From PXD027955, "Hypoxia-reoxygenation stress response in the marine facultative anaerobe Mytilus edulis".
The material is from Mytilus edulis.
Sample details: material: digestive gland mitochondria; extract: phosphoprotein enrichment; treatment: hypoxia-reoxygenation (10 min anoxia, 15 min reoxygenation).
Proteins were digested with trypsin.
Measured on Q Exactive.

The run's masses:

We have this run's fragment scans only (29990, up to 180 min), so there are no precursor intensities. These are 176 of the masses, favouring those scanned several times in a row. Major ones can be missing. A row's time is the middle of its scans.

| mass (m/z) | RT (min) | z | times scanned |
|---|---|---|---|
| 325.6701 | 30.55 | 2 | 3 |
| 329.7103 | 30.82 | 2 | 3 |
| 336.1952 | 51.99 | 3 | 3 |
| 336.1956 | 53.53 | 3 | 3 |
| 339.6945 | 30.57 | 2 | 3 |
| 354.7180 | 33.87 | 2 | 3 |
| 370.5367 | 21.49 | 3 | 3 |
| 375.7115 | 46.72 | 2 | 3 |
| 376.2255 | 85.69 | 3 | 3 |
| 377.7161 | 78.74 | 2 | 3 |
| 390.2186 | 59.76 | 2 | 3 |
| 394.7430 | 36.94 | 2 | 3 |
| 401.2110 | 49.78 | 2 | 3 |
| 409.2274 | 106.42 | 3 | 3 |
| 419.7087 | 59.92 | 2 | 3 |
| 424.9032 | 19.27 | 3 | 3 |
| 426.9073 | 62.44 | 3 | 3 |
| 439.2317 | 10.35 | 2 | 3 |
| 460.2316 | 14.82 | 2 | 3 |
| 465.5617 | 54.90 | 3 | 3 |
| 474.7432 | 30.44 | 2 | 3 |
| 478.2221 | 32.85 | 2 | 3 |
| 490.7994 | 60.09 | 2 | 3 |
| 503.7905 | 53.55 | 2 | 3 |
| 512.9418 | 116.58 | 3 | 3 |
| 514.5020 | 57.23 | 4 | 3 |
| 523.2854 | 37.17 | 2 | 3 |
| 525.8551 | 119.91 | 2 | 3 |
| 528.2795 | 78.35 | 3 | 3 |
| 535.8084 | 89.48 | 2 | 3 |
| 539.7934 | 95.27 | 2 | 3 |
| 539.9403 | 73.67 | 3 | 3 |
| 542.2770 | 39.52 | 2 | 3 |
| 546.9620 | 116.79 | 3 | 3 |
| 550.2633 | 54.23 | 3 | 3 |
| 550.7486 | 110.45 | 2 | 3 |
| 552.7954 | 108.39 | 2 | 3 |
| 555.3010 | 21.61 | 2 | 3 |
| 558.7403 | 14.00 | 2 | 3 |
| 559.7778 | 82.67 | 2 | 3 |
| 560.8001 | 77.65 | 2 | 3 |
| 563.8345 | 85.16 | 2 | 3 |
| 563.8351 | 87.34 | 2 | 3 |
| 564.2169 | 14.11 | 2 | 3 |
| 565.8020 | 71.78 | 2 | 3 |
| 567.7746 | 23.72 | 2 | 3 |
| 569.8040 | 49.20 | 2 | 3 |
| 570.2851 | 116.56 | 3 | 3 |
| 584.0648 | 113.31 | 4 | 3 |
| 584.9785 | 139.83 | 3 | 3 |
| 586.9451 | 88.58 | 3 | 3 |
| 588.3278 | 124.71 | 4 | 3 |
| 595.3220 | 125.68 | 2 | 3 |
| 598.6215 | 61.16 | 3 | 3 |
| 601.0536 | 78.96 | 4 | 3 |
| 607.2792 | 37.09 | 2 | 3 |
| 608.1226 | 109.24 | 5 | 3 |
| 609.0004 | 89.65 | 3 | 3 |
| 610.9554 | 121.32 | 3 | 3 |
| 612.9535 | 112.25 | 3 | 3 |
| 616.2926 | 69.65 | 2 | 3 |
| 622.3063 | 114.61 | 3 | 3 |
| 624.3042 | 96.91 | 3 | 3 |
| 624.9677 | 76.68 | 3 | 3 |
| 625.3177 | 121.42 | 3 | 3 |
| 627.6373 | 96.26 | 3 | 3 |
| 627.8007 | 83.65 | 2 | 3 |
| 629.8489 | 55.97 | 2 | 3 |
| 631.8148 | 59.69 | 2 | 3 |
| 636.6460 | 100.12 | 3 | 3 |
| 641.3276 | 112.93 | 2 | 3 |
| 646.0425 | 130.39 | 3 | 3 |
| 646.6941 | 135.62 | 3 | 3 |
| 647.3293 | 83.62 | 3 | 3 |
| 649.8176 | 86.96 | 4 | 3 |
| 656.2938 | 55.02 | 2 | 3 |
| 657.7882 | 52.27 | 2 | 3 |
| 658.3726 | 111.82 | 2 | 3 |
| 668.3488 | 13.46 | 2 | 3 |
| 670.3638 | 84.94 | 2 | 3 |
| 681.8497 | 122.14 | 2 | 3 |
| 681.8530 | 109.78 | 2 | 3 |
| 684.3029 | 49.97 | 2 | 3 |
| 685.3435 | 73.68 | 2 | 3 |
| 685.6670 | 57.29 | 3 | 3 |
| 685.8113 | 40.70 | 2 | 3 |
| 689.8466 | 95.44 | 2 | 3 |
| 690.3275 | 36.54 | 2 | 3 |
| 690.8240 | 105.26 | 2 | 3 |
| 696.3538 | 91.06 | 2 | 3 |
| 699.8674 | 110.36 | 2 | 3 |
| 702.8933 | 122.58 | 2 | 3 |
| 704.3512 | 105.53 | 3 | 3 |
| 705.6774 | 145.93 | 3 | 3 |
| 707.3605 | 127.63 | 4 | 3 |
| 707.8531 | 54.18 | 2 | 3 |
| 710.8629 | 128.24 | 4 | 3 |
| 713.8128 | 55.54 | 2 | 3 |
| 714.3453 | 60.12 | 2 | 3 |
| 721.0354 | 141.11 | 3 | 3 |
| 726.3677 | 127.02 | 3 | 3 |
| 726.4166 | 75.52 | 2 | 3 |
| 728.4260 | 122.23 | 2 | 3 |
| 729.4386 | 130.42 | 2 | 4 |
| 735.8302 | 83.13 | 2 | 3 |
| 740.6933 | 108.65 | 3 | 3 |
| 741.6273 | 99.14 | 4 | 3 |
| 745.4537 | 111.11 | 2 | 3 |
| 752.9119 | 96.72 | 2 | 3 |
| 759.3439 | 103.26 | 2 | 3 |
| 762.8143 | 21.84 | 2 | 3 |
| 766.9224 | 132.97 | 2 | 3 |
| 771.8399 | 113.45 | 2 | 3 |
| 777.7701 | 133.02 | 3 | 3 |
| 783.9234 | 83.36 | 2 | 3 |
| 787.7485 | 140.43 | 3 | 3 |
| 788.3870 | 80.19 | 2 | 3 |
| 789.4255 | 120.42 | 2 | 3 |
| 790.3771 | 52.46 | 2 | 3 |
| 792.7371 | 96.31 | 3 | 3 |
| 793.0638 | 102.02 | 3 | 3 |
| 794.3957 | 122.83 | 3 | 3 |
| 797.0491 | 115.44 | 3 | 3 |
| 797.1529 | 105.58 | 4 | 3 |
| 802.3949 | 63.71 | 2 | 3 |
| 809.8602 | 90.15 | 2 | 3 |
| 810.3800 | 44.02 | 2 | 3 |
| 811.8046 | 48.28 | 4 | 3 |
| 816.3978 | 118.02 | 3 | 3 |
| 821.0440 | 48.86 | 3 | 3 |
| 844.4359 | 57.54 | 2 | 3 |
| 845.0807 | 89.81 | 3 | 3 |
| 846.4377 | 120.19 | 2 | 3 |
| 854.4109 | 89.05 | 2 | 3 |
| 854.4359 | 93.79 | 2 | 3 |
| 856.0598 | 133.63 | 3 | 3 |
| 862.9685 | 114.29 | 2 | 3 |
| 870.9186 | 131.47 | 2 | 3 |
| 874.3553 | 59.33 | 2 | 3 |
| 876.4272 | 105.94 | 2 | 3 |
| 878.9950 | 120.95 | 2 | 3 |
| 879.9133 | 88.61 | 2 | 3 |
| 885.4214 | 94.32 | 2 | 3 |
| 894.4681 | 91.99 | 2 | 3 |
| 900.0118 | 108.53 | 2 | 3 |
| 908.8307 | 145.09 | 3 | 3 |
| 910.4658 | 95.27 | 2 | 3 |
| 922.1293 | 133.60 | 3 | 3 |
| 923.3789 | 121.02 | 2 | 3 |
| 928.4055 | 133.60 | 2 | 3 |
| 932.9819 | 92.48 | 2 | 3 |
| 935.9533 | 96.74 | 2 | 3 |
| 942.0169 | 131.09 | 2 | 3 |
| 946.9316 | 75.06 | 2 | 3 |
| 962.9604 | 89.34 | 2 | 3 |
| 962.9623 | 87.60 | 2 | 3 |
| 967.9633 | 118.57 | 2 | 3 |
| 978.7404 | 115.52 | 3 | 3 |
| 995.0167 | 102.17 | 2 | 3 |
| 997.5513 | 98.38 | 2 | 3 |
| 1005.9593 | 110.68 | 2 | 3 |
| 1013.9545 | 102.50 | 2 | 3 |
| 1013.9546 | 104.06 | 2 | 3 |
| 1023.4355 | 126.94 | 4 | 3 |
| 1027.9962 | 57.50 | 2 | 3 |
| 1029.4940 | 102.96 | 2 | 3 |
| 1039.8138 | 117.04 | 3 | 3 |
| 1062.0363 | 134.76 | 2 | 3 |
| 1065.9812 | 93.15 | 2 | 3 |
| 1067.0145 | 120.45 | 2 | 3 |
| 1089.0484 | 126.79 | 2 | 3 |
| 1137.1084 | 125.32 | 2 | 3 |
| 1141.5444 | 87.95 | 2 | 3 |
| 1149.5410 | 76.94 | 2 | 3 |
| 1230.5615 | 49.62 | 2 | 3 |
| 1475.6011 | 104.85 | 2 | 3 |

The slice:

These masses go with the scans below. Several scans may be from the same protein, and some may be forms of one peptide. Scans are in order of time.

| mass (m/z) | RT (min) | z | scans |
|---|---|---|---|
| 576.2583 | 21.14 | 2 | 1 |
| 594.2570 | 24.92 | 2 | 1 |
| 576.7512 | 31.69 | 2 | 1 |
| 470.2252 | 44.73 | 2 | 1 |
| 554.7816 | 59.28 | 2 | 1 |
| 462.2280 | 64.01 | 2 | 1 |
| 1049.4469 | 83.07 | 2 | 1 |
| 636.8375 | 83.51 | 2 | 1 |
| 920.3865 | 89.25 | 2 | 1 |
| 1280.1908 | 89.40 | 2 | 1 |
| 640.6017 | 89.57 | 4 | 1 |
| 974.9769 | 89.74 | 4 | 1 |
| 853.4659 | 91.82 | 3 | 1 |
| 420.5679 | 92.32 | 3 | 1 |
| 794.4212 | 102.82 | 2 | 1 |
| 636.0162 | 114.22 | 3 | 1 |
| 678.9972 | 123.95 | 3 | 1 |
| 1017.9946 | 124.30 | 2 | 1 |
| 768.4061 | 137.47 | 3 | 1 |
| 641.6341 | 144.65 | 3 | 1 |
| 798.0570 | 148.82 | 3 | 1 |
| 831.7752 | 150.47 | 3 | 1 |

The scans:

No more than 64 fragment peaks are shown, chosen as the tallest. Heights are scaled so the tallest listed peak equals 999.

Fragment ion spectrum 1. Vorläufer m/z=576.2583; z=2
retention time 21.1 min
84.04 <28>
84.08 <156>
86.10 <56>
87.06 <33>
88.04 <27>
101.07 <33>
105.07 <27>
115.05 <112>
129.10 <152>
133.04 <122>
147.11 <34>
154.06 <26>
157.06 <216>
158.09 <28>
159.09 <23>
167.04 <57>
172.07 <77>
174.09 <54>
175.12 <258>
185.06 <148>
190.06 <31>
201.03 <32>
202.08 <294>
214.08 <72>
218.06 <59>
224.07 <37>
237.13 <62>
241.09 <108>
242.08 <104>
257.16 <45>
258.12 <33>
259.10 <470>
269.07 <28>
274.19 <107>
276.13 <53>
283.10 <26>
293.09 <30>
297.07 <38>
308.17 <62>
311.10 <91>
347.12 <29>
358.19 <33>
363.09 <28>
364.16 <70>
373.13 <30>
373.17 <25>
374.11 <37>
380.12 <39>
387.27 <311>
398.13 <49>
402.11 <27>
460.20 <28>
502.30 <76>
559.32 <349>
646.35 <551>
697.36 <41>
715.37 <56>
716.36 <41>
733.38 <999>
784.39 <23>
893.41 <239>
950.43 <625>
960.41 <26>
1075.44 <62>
Assignment: SNGC(cam)SSGDIVR - 0.99
Source protein: Integrin beta (MEDL_40100, A0A8S3T154)
Assignments:
- y1, 175.12
- y2, 274.19
- y3, 387.27
- y4, 502.30
- y5, 559.32
- y6, 646.35
- y7, 733.38
- y8, 893.41
- y9, 950.43
- b2, 202.08
- b3, 259.10
- y1-NH3, 158.09
- y2-NH3, 257.16
- y7-H2O, 715.37
- y7-NH3, 716.36
- y7-H2O^2+, 358.19
- b2-NH3, 185.06
- b3-H2O, 241.09
- b3-NH3, 242.08
- b4-NH3, 402.11
- a2, 174.09
- int(NG), 172.07
- int(GC(cam)-CO), 190.06
- int(GC(cam)), 218.06
- int(SSGD), 347.12
- int(SGDI), 373.17
- L/I immonium, 86.10
- N immonium, 87.06
- D immonium, 88.04
- C(cam) immonium, 133.04

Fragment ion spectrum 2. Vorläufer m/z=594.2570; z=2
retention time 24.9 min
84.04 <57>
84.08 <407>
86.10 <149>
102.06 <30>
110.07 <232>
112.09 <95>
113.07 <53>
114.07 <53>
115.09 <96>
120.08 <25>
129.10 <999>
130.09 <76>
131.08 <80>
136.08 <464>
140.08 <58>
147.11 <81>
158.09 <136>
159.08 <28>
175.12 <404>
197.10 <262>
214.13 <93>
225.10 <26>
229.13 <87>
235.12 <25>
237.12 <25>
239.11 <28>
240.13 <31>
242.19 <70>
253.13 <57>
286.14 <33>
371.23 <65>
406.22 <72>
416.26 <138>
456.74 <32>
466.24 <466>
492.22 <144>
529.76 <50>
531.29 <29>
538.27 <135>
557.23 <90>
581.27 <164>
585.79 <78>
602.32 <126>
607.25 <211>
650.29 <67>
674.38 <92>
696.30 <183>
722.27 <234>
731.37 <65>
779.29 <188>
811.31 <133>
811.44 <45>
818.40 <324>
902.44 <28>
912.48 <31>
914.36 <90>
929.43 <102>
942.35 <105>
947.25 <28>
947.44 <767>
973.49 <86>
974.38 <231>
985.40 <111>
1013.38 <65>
Assignment: GRYDDDGYAR - 0.99
Source protein: NRCAM (MEDL_45209, A0A8S3TMN7)
Assignments:
- y1, 175.12
- y4, 466.24
- y5, 581.27
- y6, 696.30
- y7, 811.31
- y8, 974.38
- b2, 214.13
- b4, 492.22
- b5, 607.25
- b6, 722.27
- b7, 779.29
- b8, 942.35
- b9, 1013.38
- y1-NH3, 158.09
- y2-NH3, 229.13
- y9-NH3^2+, 557.23
- b2-NH3, 197.10
- a8, 914.36
- a9, 985.40
- R-NH3 immonium, 112.09
- Y immonium, 136.08
Likely co-fragmented peptide: LKESEADLQR [z=2] - b2 242.19, b3 371.23, y3 416.26, y4 531.29, y5 602.32, y6 731.37, y7 818.40, y8 947.44

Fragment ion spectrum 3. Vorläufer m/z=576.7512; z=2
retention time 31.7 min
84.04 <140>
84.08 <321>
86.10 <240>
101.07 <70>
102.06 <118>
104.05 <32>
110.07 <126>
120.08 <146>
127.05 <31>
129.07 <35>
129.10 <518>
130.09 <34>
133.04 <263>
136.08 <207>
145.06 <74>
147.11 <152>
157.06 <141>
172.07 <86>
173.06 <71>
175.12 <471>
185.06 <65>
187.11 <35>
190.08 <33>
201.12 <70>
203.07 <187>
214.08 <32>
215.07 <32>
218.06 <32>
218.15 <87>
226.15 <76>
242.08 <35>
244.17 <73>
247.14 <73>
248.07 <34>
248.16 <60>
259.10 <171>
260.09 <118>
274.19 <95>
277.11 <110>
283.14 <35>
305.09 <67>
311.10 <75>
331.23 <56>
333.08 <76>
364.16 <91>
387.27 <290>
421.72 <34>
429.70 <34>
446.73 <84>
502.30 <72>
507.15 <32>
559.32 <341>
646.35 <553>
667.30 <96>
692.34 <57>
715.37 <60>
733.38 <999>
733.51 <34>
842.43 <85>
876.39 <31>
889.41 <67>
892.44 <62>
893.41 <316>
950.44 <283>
Relative to scan 1, the neutral mass is about 0.99 Da heavier. Shared peaks include that scan's y2, y3, y4, y5, y6, y7, y8 and y9. Shifted by that mass: scan 1's b2 to 203.07, b3 to 260.09.
Assignment: SN(deam)GC(cam)SSGDIVR - 0.98
Source protein: Integrin beta (MEDL_40100, A0A8S3T154)
Assignments:
- y1, 175.12
- y2, 274.19
- y3, 387.27
- y4, 502.30
- y5, 559.32
- y6, 646.35
- y7, 733.38
- y8, 893.41
- y9, 950.44
- b2, 203.07
- b3, 260.09
- b5, 507.15
- y7-H2O, 715.37
- y8-NH3, 876.39
- b2-H2O, 185.06
- b3-H2O, 242.08
- int(SG-H2O), 127.05
- int(SG), 145.06
- int(N(deam)G), 173.06
- int(GC(cam)), 218.06
- int(C(cam)S), 248.07
- int(GC(cam)S), 305.09
- int(N(deam)GC(cam)), 333.08
- L/I immonium, 86.10
- C(cam) immonium, 133.04

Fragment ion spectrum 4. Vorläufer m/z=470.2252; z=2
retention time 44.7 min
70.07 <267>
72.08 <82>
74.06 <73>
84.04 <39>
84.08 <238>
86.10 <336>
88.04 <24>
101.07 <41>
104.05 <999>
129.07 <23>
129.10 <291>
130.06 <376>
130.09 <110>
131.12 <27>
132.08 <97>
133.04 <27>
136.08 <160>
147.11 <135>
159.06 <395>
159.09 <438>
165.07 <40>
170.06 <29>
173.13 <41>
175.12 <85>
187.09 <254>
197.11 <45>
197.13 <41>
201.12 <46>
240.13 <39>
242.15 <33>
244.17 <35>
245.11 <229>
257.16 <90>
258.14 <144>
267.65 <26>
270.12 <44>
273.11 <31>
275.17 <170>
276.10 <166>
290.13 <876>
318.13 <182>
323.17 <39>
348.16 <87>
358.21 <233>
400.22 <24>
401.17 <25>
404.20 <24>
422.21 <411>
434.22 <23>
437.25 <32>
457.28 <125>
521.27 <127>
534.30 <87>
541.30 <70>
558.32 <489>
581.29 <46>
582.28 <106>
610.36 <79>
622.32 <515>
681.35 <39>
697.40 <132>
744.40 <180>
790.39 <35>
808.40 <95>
Assignment: MWTVM(ox)QK - 0.99
Source protein: ATPeF0F (MEDL_62104, A0A8S3V6D8)
Assignments:
- y1, 147.11
- y2, 275.17
- y3, 422.21
- y4, 521.27
- y5, 622.32
- y6, 808.40
- b2, 318.13
- y1-H2O, 129.10
- y1-NH3, 130.09
- y2-H2O, 257.16
- y2-NH3, 258.14
- y3-CH4SO, 358.21
- y3-H2O, 404.20
- y4-CH4SO, 457.28
- y5-CH4SO, 558.32
- y6-CH4SO, 744.40
- y6-H2O, 790.39
- b3-H2O, 401.17
- a2, 290.13
- int(TV-CO), 173.13
- int(TV), 201.12
- int(M(ox)Q), 276.10
- int(TVM(ox)), 348.16
- V immonium, 72.08
- T immonium, 74.06
- Q-NH3 immonium, 84.04
- K-NH3 immonium, 84.08
- Q immonium, 101.07
- M immonium, 104.05
- W immonium, 159.09

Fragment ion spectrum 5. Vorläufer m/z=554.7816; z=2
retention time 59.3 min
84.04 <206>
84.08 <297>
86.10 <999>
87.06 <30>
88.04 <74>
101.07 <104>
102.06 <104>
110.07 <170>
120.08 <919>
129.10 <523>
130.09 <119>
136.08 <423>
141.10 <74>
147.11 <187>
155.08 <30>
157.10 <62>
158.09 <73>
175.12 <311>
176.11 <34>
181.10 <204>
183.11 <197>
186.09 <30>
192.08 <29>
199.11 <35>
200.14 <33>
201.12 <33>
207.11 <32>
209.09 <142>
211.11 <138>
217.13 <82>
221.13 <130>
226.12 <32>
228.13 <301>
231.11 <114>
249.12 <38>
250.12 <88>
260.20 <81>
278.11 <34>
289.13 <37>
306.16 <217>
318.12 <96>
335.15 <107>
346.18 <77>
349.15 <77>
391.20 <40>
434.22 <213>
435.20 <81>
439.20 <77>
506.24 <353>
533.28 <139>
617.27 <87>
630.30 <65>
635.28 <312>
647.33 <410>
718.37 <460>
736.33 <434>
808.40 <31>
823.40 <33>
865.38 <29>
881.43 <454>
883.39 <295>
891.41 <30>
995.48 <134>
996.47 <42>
Assignment: LNYANVVC(cam)R - 0.99
Source protein: LTA (MEDL_63532, A0A8S3V2A9)
Assignments:
- y1, 175.12
- y2, 335.15
- y3, 434.22
- y4, 533.28
- y5, 647.33
- y6, 718.37
- y7, 881.43
- y8, 995.48
- b2, 228.13
- b3, 391.20
- y1-NH3, 158.09
- y2-NH3, 318.12
- y5-NH3, 630.30
- b2-NH3, 211.11
- a2, 200.14
- int(AN), 186.09
- int(NY-CO), 250.12
- int(NY), 278.11
- int(NYA), 349.15
- L/I immonium, 86.10
- N immonium, 87.06
- Y immonium, 136.08

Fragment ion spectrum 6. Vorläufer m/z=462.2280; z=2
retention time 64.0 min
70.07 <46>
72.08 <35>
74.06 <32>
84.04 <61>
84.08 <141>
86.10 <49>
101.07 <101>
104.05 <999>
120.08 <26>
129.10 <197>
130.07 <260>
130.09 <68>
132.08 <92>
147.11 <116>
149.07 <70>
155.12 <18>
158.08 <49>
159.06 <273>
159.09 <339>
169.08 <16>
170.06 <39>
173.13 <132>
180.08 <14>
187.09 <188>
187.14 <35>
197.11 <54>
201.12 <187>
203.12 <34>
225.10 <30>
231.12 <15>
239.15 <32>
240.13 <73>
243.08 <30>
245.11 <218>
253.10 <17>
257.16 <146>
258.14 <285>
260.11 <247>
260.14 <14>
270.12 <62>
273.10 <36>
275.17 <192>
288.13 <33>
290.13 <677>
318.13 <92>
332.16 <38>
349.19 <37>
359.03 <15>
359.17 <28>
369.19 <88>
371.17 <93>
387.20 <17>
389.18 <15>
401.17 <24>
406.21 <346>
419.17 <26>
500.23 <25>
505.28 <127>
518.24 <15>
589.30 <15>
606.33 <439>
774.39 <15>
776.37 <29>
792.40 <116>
Against scan 4, the neutral mass is about 15.99 Da lighter. The peaks in common include scan 4's b2, y1 and y2. Moved by the same mass: that scan's y3 to 406.21, y4 to 505.28, y5 to 606.33, y6 to 792.40.
Assignment: MWTVMQK - 0.99
Source protein: ATPeF0F (MEDL_62104, A0A8S3V6D8)
Assignments:
- y1, 147.11
- y2, 275.17
- y3, 406.21
- y4, 505.28
- y5, 606.33
- y6, 792.40
- b2, 318.13
- b3, 419.17
- b4, 518.24
- y1-H2O, 129.10
- y1-NH3, 130.09
- y2-H2O, 257.16
- y2-NH3, 258.14
- y3-NH3, 389.18
- y5-NH3, 589.30
- y6-H2O, 774.39
- b3-H2O, 401.17
- b4-H2O, 500.23
- a2, 290.13
- int(TV-CO), 173.13
- int(TV), 201.12
- int(VM-CO), 203.12
- int(VM), 231.12
- int(MQ), 260.11
- int(WT-H2O), 270.12
- int(WT), 288.13
- int(TVM), 332.16
- int(VMQ), 359.17
- int(WTV-H2O), 369.19
- int(WTV), 387.20
- V immonium, 72.08
- T immonium, 74.06
- Q-NH3 immonium, 84.04
- K-NH3 immonium, 84.08
- Q immonium, 101.07
- M immonium, 104.05
- W immonium, 159.09

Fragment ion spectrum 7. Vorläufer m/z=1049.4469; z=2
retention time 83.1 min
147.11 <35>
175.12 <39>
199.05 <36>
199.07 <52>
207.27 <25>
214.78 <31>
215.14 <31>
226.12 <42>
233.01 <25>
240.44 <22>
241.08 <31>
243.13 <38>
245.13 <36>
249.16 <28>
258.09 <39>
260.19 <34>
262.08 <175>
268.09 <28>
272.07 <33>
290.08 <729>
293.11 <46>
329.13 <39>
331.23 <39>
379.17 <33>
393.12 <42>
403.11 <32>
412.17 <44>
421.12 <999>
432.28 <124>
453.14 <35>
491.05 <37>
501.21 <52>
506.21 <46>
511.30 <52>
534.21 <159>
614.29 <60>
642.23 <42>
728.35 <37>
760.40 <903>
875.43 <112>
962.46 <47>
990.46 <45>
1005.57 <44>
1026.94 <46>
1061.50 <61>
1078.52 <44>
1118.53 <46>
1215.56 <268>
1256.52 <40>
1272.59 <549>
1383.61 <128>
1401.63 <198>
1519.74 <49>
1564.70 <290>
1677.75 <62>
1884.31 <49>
Assignment: C(cam)EMLYEGPQDDPC(cam)ATAIK - 0.99
Source protein: EEF2 (MEDL_35982, A0A8S3SWV3)
Assignments:
- y1, 147.11
- y2, 260.19
- y3, 331.23
- y4, 432.28
- y7, 760.40
- y8, 875.43
- y9, 990.46
- y10, 1118.53
- y11, 1215.56
- y12, 1272.59
- y13, 1401.63
- y14, 1564.70
- y15, 1677.75
- b2, 290.08
- b3, 421.12
- b4, 534.21
- y13-H2O, 1383.61
- b2-H2O, 272.07
- b3-H2O, 403.11
- a2, 262.08
- a3, 393.12
- a4, 506.21
- int(PQ), 226.12
- int(PC(cam)), 258.09
- int(YE), 293.11
- int(PC(cam)A), 329.13
- int(PC(cam)ATA), 501.21
- int(PC(cam)ATAI), 614.29

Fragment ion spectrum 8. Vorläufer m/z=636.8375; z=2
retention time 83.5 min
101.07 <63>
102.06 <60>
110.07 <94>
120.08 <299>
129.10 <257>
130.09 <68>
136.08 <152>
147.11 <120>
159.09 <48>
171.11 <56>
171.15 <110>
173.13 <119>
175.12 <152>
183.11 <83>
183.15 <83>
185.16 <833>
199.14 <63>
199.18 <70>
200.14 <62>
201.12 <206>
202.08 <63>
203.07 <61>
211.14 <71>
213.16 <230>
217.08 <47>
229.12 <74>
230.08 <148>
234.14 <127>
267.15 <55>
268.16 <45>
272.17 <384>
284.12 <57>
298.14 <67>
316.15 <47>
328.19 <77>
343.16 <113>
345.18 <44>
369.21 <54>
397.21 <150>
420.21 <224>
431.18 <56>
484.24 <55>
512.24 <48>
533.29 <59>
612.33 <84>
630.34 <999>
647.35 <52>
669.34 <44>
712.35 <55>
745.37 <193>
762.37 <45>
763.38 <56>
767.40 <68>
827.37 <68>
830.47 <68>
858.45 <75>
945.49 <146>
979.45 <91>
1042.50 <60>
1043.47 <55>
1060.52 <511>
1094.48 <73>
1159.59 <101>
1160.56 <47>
Assignment: IVDSLDPLGESK - 0.99
Source protein: DnaJ homolog subfamily C member 22 (MEDL_12270, A0A8S3QR98)
Assignments:
- y1, 147.11
- y2, 234.14
- y4, 420.21
- y5, 533.29
- y6, 630.34
- y7, 745.37
- y8, 858.45
- y9, 945.49
- y10, 1060.52
- y11, 1159.59
- b2, 213.16
- b3, 328.19
- y1-H2O, 129.10
- y1-NH3, 130.09
- y3-H2O, 345.18
- y6-H2O, 612.33
- y10-H2O, 1042.50
- b4-H2O, 397.21
- a2, 185.16
- int(LG), 171.11
- int(SL-CO), 173.13
- int(SL-H2O), 183.11
- int(PL-CO), 183.15
- int(SL), 201.12
- int(DS), 203.07
- int(PL), 211.14
- int(ES), 217.08
- int(LD), 229.12
- int(PLG), 268.16
- int(DSL-H2O), 298.14
- int(DSL), 316.15
- int(DSLD), 431.18
- int(PLGES), 484.24
- E immonium, 102.06

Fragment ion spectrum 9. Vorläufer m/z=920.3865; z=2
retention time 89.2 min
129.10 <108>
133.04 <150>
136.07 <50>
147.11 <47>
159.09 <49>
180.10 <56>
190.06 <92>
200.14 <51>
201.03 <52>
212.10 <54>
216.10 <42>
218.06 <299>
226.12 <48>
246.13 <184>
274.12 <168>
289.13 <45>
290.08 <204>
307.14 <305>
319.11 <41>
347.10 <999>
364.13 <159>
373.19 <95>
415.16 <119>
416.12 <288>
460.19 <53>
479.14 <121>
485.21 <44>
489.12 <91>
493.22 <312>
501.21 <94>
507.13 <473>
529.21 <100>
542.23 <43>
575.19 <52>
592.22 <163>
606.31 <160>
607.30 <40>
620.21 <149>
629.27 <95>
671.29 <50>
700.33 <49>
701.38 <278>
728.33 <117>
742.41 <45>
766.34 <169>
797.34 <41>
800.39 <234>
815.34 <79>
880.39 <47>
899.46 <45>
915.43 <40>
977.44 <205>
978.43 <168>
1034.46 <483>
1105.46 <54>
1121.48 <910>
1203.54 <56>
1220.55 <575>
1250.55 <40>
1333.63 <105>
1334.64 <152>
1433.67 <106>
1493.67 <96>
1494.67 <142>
Assignment: C(cam)GEC(cam)IVSGPNC(cam)LWC(cam)K - 0.99
Source protein: Integrin beta (MEDL_40100, A0A8S3T154)
Assignments:
- y1, 147.11
- y2, 307.14
- y3, 493.22
- y4, 606.31
- y5, 766.34
- y6, 880.39
- y7, 977.44
- y8, 1034.46
- y9, 1121.48
- y10, 1220.55
- y11, 1333.63
- y12, 1493.67
- b2, 218.06
- b3, 347.10
- b4, 507.13
- b5, 620.21
- y1-H2O, 129.10
- y2-H2O, 289.13
- b4-H2O, 489.12
- a1, 133.04
- a2, 190.06
- a3, 319.11
- a4, 479.14
- a5, 592.22
- int(PN), 212.10
- int(C(cam)I-CO), 246.13
- int(C(cam)I), 274.12
- int(EC(cam)), 290.08
- int(C(cam)IV), 373.19
- int(PNC(cam)L), 485.21
- int(PNC(cam)LW), 671.29
- W immonium, 159.09
- y11 13C, 1334.64
- y12 13C, 1494.67

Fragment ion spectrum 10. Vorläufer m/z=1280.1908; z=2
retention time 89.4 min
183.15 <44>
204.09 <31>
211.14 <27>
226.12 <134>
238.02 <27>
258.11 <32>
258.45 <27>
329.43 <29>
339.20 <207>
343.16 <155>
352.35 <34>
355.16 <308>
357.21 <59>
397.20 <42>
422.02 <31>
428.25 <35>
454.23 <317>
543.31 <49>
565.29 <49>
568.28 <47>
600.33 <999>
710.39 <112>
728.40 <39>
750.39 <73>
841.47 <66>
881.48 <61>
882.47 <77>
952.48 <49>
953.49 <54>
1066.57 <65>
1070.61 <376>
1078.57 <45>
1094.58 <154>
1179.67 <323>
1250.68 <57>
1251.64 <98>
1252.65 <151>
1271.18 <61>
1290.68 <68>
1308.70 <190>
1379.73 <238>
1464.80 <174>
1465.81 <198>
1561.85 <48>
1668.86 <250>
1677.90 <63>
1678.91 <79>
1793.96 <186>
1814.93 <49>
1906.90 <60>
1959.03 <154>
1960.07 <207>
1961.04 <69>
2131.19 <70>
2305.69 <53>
Assignment: IKDAPLQDGGVGVEPIQ(deam)LQPQEVK - 0.60 or IKDAPLQDGGVGVEPIQLQPQEVK isolated at M+1 - 0.25 or anything else - 0.15
Source protein: Integrin beta (MEDL_40100, A0A8S3T154)
Assignments for the leading candidate:
- y5, 600.33
- y6, 728.40
- y7, 841.47
- y13, 1465.81
- y16, 1678.91
- y17, 1793.96
- y20^2+, 1066.57
- b3, 357.21
- b4, 428.25
- b8, 881.48
- b11, 1094.58
- b13, 1250.68
- b14, 1379.73
- b19, 1960.07
- y6-H2O, 710.39
- y8-NH3, 953.49
- y18-H2O^2+, 952.48
- b3-H2O, 339.20
- b18-NH3, 1814.93
- precursor-H2O^2+, 1271.18
- int(PL-CO), 183.15
- int(PL), 211.14
- int(QE), 258.11
- int(PQE), 355.16
- int(PLQDGG), 568.28

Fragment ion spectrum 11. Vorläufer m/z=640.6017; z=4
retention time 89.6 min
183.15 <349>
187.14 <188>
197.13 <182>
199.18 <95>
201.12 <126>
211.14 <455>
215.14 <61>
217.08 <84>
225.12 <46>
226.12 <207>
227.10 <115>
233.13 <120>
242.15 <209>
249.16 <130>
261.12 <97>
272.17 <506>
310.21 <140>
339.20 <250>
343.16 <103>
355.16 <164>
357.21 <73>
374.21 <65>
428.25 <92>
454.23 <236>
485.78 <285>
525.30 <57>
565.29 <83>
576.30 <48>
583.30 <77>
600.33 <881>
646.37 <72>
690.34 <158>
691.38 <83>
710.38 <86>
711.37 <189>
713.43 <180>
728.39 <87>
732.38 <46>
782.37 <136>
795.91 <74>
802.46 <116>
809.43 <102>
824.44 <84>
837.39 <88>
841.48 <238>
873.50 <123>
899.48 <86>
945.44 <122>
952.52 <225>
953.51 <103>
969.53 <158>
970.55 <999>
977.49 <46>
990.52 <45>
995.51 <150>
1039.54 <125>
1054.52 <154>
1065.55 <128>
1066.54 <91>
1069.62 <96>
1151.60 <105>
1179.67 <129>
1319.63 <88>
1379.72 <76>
Assignment: IKDAPLQDGGVGVEPIQLQPQEVK isolated at M+1 - 0.90
Source protein: Integrin beta (MEDL_40100, A0A8S3T154)
Assignments:
- y5, 600.33
- y6, 728.39
- y7, 841.48
- y8, 969.53
- y10, 1179.67
- b3, 357.21
- b4, 428.25
- b5, 525.30
- b10, 995.51
- b12, 1151.60
- b12^2+, 576.30
- b14, 1379.72
- y5-NH3, 583.30
- y6-H2O, 710.38
- y6-NH3, 711.37
- y8-NH3, 952.52
- b3-H2O, 339.20
- int(PQE), 355.16
- int(PLQD), 454.23

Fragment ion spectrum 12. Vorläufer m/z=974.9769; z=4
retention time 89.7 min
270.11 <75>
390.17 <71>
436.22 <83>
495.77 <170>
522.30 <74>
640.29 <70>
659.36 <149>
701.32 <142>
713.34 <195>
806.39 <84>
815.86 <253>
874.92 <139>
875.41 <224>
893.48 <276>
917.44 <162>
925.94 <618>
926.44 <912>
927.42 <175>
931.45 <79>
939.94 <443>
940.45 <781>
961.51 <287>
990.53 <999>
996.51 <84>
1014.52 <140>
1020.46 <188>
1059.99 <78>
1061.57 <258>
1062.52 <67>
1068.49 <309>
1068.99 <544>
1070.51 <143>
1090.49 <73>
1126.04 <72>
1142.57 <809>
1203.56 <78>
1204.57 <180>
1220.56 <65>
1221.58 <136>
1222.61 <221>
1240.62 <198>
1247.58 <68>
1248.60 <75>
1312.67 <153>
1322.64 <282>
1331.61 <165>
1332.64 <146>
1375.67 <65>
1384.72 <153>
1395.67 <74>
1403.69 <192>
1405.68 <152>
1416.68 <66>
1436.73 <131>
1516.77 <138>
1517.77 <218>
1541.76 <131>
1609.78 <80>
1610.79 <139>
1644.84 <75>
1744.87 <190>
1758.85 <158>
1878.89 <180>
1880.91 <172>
Assignment: VTLPYTHTTPEYLQNPC(cam)PGDSSLTC(cam)APPHSFLHR isolated at M+3 - 0.85 or anything else - 0.15
Source protein: Integrin beta (MEDL_40100, A0A8S3T154)
Assignments:
- y5, 659.36
- y7, 893.48
- y8, 990.53
- y8^2+, 495.77
- y9, 1061.57
- y10, 1221.58
- y11, 1322.64
- y14, 1609.78
- y17, 1878.89
- y17^2+, 939.94
- y19^2+, 1068.49
- b9, 1014.52
- b11, 1240.62
- b12, 1403.69
- b13, 1516.77
- b14, 1644.84
- b15, 1758.85
- y10-H2O, 1203.56
- y10-NH3, 1204.57
- y17-NH3^2+, 931.45
- y19-NH3^2+, 1059.99
- b9-H2O, 996.51
- b11-H2O, 1222.61
- int(PGD), 270.11
- int(PYTHTT), 701.32
- y17^2+ 13C, 940.45
- y19^2+ 13C, 1068.99
- b13 13C, 1517.77
- y14 13C, 1610.79

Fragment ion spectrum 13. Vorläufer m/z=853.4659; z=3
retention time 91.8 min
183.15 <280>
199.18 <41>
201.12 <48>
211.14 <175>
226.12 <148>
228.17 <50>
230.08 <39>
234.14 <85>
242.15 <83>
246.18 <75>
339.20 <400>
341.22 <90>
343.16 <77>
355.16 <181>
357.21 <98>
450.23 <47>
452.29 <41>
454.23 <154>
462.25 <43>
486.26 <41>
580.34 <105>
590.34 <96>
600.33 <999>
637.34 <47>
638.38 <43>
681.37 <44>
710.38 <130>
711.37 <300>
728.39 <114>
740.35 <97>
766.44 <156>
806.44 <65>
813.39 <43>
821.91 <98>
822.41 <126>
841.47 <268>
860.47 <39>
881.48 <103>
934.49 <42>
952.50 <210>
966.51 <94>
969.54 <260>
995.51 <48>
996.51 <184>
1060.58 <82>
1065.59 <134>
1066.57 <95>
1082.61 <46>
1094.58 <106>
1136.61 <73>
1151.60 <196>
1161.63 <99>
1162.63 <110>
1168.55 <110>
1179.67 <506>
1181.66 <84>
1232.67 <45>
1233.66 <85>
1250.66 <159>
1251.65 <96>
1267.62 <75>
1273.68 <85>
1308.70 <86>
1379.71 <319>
Assignment: IKDAPLQDGGVGVEPIQLQPQEVK - 0.99
Source protein: Integrin beta (MEDL_40100, A0A8S3T154)
Assignments:
- y2, 246.18
- y5, 600.33
- y6, 728.39
- y7, 841.47
- y8, 969.54
- y9, 1082.61
- y10, 1179.67
- y10^2+, 590.34
- y11, 1308.70
- b3, 357.21
- b6, 638.38
- b7, 766.44
- b8, 881.48
- b10, 995.51
- b11, 1094.58
- b12, 1151.60
- b13, 1250.66
- b14, 1379.71
- y2-H2O, 228.17
- y4-NH3, 486.26
- y6-H2O, 710.38
- y6-NH3, 711.37
- y8-NH3, 952.50
- y9-NH3, 1065.59
- y10-NH3, 1162.63
- b3-H2O, 339.20
- b13-H2O, 1232.67
- b13-NH3, 1233.66
- b14-H2O^2+, 681.37
- int(PL-CO), 183.15
- int(PL), 211.14
- int(QP), 226.12
- int(LQ), 242.15
- int(PQE), 355.16
- int(PIQL), 452.29
- int(PLQD), 454.23
- int(PIQLQ), 580.34
Likely co-fragmented peptide: DNGM(ox)HAVIIYDDLSK [z=2] - b2 230.08, y2 234.14, y4 462.25, y6 740.35, y8 966.51, y10 1136.61

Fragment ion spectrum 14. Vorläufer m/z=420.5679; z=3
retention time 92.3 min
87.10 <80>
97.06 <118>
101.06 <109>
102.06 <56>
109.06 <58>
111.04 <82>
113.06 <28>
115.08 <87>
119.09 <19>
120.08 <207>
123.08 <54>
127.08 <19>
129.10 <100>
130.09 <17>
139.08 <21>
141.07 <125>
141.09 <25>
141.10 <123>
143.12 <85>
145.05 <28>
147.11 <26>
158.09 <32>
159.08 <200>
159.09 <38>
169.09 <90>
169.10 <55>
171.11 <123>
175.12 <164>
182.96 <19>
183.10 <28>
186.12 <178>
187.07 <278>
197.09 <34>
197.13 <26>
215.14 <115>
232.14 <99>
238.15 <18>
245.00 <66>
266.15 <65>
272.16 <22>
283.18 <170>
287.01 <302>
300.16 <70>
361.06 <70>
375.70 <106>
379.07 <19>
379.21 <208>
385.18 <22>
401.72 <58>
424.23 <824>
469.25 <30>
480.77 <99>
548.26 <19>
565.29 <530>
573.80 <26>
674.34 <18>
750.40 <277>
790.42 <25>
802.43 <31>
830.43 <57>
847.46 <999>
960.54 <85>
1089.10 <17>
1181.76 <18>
Assignment: LGELPK(cam)WFGR - 0.75 or anything else - 0.25
Source protein: ATPeF0F (MEDL_62104, A0A8S3V6D8), if the peptide is right
Assignments:
- y1, 175.12
- y2, 232.14
- y3, 379.21
- y4, 565.29
- y5, 750.40
- y5^2+, 375.70
- y6, 847.46
- y6^2+, 424.23
- y7, 960.54
- y7^2+, 480.77
- y9^2+, 573.80
- b2, 171.11
- b3, 300.16
- y1-NH3, 158.09
- y4-NH3, 548.26
- y6-NH3, 830.43
- a2, 143.12
- a3, 272.16
- int(GE-CO), 159.08
- int(GE), 187.07
- int(PK(cam)), 283.18
- int(PK(cam)W), 469.25
- E immonium, 102.06
- F immonium, 120.08
- W immonium, 159.09

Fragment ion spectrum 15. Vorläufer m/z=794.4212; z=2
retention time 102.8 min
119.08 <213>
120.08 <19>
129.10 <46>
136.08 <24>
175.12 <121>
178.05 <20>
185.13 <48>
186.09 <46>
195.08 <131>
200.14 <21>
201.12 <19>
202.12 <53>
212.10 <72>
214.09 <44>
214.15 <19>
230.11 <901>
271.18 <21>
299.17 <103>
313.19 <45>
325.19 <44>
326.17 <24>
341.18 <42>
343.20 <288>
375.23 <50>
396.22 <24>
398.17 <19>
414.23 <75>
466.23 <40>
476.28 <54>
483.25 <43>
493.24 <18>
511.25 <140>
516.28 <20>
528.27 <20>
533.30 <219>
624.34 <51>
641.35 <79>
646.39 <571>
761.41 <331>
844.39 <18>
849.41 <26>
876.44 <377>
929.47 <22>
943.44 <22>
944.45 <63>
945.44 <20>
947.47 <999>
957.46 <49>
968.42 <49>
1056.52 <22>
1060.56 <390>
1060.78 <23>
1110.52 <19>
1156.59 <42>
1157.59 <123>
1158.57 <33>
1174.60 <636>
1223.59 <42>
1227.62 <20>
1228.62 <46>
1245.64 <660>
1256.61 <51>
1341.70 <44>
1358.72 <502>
Assignment: TQLANLADDIGTSIR - 0.99
Source protein: Integrin beta (MEDL_40100, A0A8S3T154)
Assignments:
- y1, 175.12
- y3, 375.23
- y4, 476.28
- y5, 533.30
- y6, 646.39
- y7, 761.41
- y8, 876.44
- y9, 947.47
- y10, 1060.56
- y11, 1174.60
- y12, 1245.64
- y13, 1358.72
- b2, 230.11
- b3, 343.20
- b4, 414.23
- b5, 528.27
- y2-NH3, 271.18
- y5-NH3, 516.28
- y9-H2O, 929.47
- y11-H2O, 1156.59
- y12-H2O, 1227.62
- y12-NH3, 1228.62
- y13-NH3, 1341.70
- b2-H2O, 212.10
- b3-H2O, 325.19
- b3-NH3, 326.17
- b4-H2O, 396.22
- b5-NH3, 511.25
- b6-NH3, 624.34
- a2, 202.12
- int(LA), 185.13
- int(AN), 186.09
- int(SI), 201.12
- int(LAN), 299.17
- int(QLA), 313.19

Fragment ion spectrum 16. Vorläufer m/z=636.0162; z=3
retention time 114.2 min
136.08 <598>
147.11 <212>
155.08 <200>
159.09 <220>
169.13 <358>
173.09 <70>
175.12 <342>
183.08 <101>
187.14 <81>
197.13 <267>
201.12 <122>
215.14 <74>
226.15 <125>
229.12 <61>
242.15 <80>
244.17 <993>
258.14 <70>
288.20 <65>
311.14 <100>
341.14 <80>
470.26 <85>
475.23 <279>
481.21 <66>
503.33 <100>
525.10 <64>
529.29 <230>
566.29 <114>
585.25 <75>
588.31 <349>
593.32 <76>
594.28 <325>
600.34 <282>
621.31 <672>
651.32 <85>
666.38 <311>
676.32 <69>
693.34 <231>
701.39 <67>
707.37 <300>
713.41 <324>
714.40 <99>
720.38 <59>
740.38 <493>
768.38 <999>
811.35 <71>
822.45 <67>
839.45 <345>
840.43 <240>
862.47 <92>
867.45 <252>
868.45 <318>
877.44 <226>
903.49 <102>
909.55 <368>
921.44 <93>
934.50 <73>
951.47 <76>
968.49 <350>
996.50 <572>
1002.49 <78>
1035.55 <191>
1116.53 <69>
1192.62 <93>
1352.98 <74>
Assignment: RFGPYFVEPVIAGLDPK isolated at M+1 - 0.90
Source protein: Proteasome subunit beta (MEDL_2024, A0A8S3PRZ5)
Assignments:
- y1, 147.11
- y2, 244.17
- y5, 529.29
- y6, 600.34
- y7, 713.41
- y9, 909.55
- b5, 621.31
- b6, 768.38
- b7, 867.45
- b8, 996.50
- b10, 1192.62
- y2-H2O, 226.15
- b10-NH3^2+, 588.31
- a5, 593.32
- a6, 740.38
- a7, 839.45
- a8, 968.49
- int(GP), 155.08
- int(PV-CO), 169.13
- int(PV), 197.13
- int(VE-CO), 201.12
- int(VE), 229.12
- int(IAG), 242.15
- Y immonium, 136.08
- b7 13C, 868.45

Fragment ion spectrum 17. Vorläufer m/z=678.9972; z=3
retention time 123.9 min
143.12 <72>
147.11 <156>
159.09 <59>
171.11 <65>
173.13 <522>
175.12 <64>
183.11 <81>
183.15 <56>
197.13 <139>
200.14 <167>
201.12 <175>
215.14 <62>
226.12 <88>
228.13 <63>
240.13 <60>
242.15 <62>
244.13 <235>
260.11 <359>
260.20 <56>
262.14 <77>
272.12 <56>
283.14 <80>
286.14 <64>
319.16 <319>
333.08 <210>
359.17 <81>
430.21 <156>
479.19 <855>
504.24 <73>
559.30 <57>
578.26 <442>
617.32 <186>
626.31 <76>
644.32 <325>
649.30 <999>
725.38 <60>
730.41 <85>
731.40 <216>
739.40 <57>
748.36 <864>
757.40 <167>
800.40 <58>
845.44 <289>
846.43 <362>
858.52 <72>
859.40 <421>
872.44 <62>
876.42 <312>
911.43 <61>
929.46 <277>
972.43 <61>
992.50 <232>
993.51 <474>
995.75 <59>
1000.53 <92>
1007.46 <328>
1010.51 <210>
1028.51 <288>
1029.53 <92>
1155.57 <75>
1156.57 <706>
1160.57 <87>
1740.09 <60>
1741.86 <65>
Assignment: DKTEGLLDGVMQVAVC(pam)GTQ - 0.35 or anything else - 0.65
Source protein: Integrin beta (MEDL_40100, A0A8S3T154), if the peptide is right
Assignments:
- y4, 479.19
- y5, 578.26
- y6, 649.30
- y7, 748.36
- y8, 876.42
- y9, 1007.46
- b2, 244.13
- b6, 644.32
- b7, 757.40
- b8, 872.44
- b9, 929.46
- b10, 1028.51
- y8-NH3, 859.40
- b2-H2O, 226.12
- b6-H2O, 626.31
- b7-H2O, 739.40
- b10-H2O, 1010.51
- a10, 1000.53
- int(GL-CO), 143.12
- int(GL), 171.11
- int(QV-CO), 200.14
- int(QV), 228.13
- int(MQ), 260.11
- int(DGV), 272.12
- int(LDG), 286.14
- int(VMQ), 359.17
- int(MQVA), 430.21

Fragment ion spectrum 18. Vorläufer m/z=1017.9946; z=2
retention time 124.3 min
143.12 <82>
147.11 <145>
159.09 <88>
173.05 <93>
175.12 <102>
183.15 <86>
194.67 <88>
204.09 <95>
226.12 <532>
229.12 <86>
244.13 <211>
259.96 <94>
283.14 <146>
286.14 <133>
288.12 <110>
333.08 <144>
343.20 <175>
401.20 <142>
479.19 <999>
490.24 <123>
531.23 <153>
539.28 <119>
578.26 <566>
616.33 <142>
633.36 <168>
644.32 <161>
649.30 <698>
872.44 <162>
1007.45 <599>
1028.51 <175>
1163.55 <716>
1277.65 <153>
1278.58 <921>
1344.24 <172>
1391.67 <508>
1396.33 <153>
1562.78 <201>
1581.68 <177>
Assignment: DKTEGLLDGVMQVAVC(pam)GTQ - 0.40 or anything else - 0.60
Source protein: Integrin beta (MEDL_40100, A0A8S3T154), if the peptide is right
Assignments:
- y4, 479.19
- y5, 578.26
- y6, 649.30
- y9, 1007.45
- y11, 1163.55
- y12, 1278.58
- y13, 1391.67
- b2, 244.13
- b5, 531.23
- b6, 644.32
- b8, 872.44
- b10, 1028.51
- y3-NH3, 288.12
- b2-H2O, 226.12
- a6, 616.33
- int(DG), 173.05
- int(LD), 229.12
- int(LDG), 286.14

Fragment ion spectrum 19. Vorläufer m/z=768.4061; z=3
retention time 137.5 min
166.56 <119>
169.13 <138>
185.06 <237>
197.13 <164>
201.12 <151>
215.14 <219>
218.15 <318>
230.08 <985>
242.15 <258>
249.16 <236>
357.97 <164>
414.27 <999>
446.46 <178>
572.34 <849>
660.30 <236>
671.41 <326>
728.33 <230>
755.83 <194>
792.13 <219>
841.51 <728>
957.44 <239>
Assignment: DNLGGGDVTQIDYLGLVGTPVAK isolated at M+1 - 0.90
Source protein: Thioredoxin-like protein 1 (MEDL_10218, A0A8S3QJ24)
Assignments:
- y2, 218.15
- y4, 414.27
- y6, 572.34
- y7, 671.41
- y9, 841.51
- b2, 230.08
- b8, 728.33
- b10, 957.44
- y2-NH3, 201.12
- y5-H2O^2+, 249.16
- int(PV-CO), 169.13
- int(PV), 197.13
- int(QI), 242.15

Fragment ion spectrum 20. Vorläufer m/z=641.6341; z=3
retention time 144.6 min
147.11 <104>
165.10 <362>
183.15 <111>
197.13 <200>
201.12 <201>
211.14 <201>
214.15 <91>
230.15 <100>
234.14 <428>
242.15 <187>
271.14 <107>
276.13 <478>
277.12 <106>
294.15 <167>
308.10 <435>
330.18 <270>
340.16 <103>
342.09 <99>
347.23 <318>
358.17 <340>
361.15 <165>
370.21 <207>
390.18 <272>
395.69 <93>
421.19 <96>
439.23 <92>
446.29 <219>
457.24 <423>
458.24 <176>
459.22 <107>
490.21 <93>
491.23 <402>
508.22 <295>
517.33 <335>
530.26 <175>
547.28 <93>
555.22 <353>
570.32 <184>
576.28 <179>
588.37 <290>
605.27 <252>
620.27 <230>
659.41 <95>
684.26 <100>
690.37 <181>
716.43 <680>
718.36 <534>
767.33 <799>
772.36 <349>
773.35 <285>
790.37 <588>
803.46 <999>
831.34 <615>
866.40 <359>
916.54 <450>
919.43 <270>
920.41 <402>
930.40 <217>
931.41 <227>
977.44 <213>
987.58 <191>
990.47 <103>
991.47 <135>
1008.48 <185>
Assignment: unidentified

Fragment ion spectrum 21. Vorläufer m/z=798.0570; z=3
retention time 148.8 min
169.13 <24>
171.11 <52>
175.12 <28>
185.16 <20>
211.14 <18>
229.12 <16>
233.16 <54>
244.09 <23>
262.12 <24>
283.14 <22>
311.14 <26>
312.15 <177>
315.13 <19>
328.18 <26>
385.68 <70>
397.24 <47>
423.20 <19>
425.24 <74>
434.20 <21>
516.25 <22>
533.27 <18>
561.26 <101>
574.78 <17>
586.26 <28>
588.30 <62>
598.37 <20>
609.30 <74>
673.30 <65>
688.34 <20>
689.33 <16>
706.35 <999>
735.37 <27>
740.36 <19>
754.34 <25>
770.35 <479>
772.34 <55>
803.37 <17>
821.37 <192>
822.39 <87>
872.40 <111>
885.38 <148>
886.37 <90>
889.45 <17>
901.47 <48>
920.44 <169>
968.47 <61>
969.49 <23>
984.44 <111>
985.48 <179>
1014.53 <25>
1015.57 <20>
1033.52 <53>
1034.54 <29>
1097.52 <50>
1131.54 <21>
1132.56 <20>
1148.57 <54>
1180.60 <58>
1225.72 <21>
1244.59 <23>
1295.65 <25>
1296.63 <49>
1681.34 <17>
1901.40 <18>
Assignment: VAENFPVDIYFLVDPSYTM(ox)R - 0.99
Source protein: Integrin beta (MEDL_40100, A0A8S3T154)
Assignments:
- y1, 175.12
- y3, 423.20
- y4, 586.26
- y5, 673.30
- y6, 770.35
- y6^2+, 385.68
- y7, 885.38
- y8, 984.44
- y9, 1097.52
- y10, 1244.59
- b2, 171.11
- b5, 561.26
- b8, 872.40
- b9, 985.48
- b10, 1148.57
- y5-CH4SO, 609.30
- y6-CH4SO, 706.35
- y7-CH4SO, 821.37
- y8-CH4SO, 920.44
- y10-CH4SO, 1180.60
- b7-NH3, 740.36
- b9-NH3, 968.47
- b10-NH3, 1131.54
- a5, 533.27
- int(PVD), 312.15
- int(AEN), 315.13
- int(VDI), 328.18
- int(PVDI), 425.24
- int(PVDIY), 588.30
- int(PVDIYF), 735.37

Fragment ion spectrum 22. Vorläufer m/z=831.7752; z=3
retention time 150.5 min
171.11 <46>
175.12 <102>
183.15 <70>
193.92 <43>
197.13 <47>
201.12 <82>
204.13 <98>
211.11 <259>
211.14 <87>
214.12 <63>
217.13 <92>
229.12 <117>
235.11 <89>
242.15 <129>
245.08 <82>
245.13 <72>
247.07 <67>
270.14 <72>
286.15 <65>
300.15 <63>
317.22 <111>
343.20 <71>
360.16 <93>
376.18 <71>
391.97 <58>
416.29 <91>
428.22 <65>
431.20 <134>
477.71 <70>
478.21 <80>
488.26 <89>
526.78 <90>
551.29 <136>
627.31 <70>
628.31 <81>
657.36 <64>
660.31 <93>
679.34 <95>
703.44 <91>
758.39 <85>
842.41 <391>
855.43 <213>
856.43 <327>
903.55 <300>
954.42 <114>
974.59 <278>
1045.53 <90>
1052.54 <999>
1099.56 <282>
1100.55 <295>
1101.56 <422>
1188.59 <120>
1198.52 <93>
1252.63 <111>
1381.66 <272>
Assignment: MDLALLTLQIEAEPLYQTFQR - 0.99
Source protein: EEF2 (MEDL_35982, A0A8S3SWV3)
Assignments:
- y1, 175.12
- y4, 551.29
- y5, 679.34
- y6, 842.41
- y8, 1052.54
- y8^2+, 526.78
- y10, 1252.63
- y11, 1381.66
- b2, 247.07
- b3, 360.16
- b4, 431.20
- b6, 657.36
- y2-NH3, 286.15
- int(DLA), 300.15
- int(TLQ), 343.20

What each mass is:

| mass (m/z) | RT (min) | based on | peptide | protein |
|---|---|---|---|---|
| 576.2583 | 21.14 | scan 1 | SNGC(cam)SSGDIVR | Integrin beta (A0A8S3T154) |
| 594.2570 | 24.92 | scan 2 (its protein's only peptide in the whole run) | GRYDDDGYAR | NRCAM (A0A8S3TMN7) (rests on one peptide) |
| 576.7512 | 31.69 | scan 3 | SN(deam)GC(cam)SSGDIVR | Integrin beta (A0A8S3T154) |
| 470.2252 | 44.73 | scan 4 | MWTVM(ox)QK | ATPeF0F (A0A8S3V6D8) |
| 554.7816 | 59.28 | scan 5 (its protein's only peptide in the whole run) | LNYANVVC(cam)R | LTA (A0A8S3V2A9) (rests on one peptide) |
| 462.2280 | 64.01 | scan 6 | MWTVMQK | ATPeF0F (A0A8S3V6D8) |
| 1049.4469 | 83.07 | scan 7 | C(cam)EMLYEGPQDDPC(cam)ATAIK | EEF2 (A0A8S3SWV3) |
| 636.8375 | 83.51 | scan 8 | IVDSLDPLGESK | DnaJ homolog subfamily C member 22 (A0A8S3QR98) |
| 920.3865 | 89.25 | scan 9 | C(cam)GEC(cam)IVSGPNC(cam)LWC(cam)K | Integrin beta (A0A8S3T154) |
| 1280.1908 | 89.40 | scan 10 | IKDAPLQDGGVGVEPIQ(deam)LQPQEVK (uncertain) | Integrin beta (A0A8S3T154) |
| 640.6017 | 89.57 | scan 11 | IKDAPLQDGGVGVEPIQLQPQEVK isolated at M+1 | Integrin beta (A0A8S3T154) |
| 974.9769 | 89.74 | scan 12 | VTLPYTHTTPEYLQNPC(cam)PGDSSLTC(cam)APPHSFLHR isolated at M+3 | Integrin beta (A0A8S3T154) |
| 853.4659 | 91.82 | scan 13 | IKDAPLQDGGVGVEPIQLQPQEVK | Integrin beta (A0A8S3T154) |
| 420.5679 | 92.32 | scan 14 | LGELPK(cam)WFGR (uncertain) | ATPeF0F (A0A8S3V6D8), if the peptide is right |
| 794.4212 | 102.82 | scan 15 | TQLANLADDIGTSIR | Integrin beta (A0A8S3T154) |
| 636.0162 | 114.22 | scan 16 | RFGPYFVEPVIAGLDPK isolated at M+1 | Proteasome subunit beta (A0A8S3PRZ5) |
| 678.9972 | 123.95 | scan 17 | DKTEGLLDGVMQVAVC(pam)GTQ (only a guess) | Integrin beta (A0A8S3T154), if the peptide is right |
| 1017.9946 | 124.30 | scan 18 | DKTEGLLDGVMQVAVC(pam)GTQ (only a guess) | Integrin beta (A0A8S3T154), if the peptide is right |
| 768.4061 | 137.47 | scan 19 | DNLGGGDVTQIDYLGLVGTPVAK isolated at M+1 | Thioredoxin-like protein 1 (A0A8S3QJ24) |
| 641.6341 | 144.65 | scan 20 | no label | - |
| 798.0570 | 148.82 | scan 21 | VAENFPVDIYFLVDPSYTM(ox)R | Integrin beta (A0A8S3T154) |
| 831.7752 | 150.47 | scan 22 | MDLALLTLQIEAEPLYQTFQR | EEF2 (A0A8S3SWV3) |

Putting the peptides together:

- Scans 1, 3, 9, 10, 11, 12, 13, 15 and 21: 6 peptides of Integrin beta (MEDL_40100, A0A8S3T154). These scans cover residues 149-163, 180-190, 199-222, 239-258, 262-276 and 293-326 of its 368 residues. Scans 17 and 18 may belong here too.
- Scans 7 and 22: 2 peptides of EEF2 (MEDL_35982, A0A8S3SWV3). These scans cover residues 141-161 and 331-348 of its 533 residues.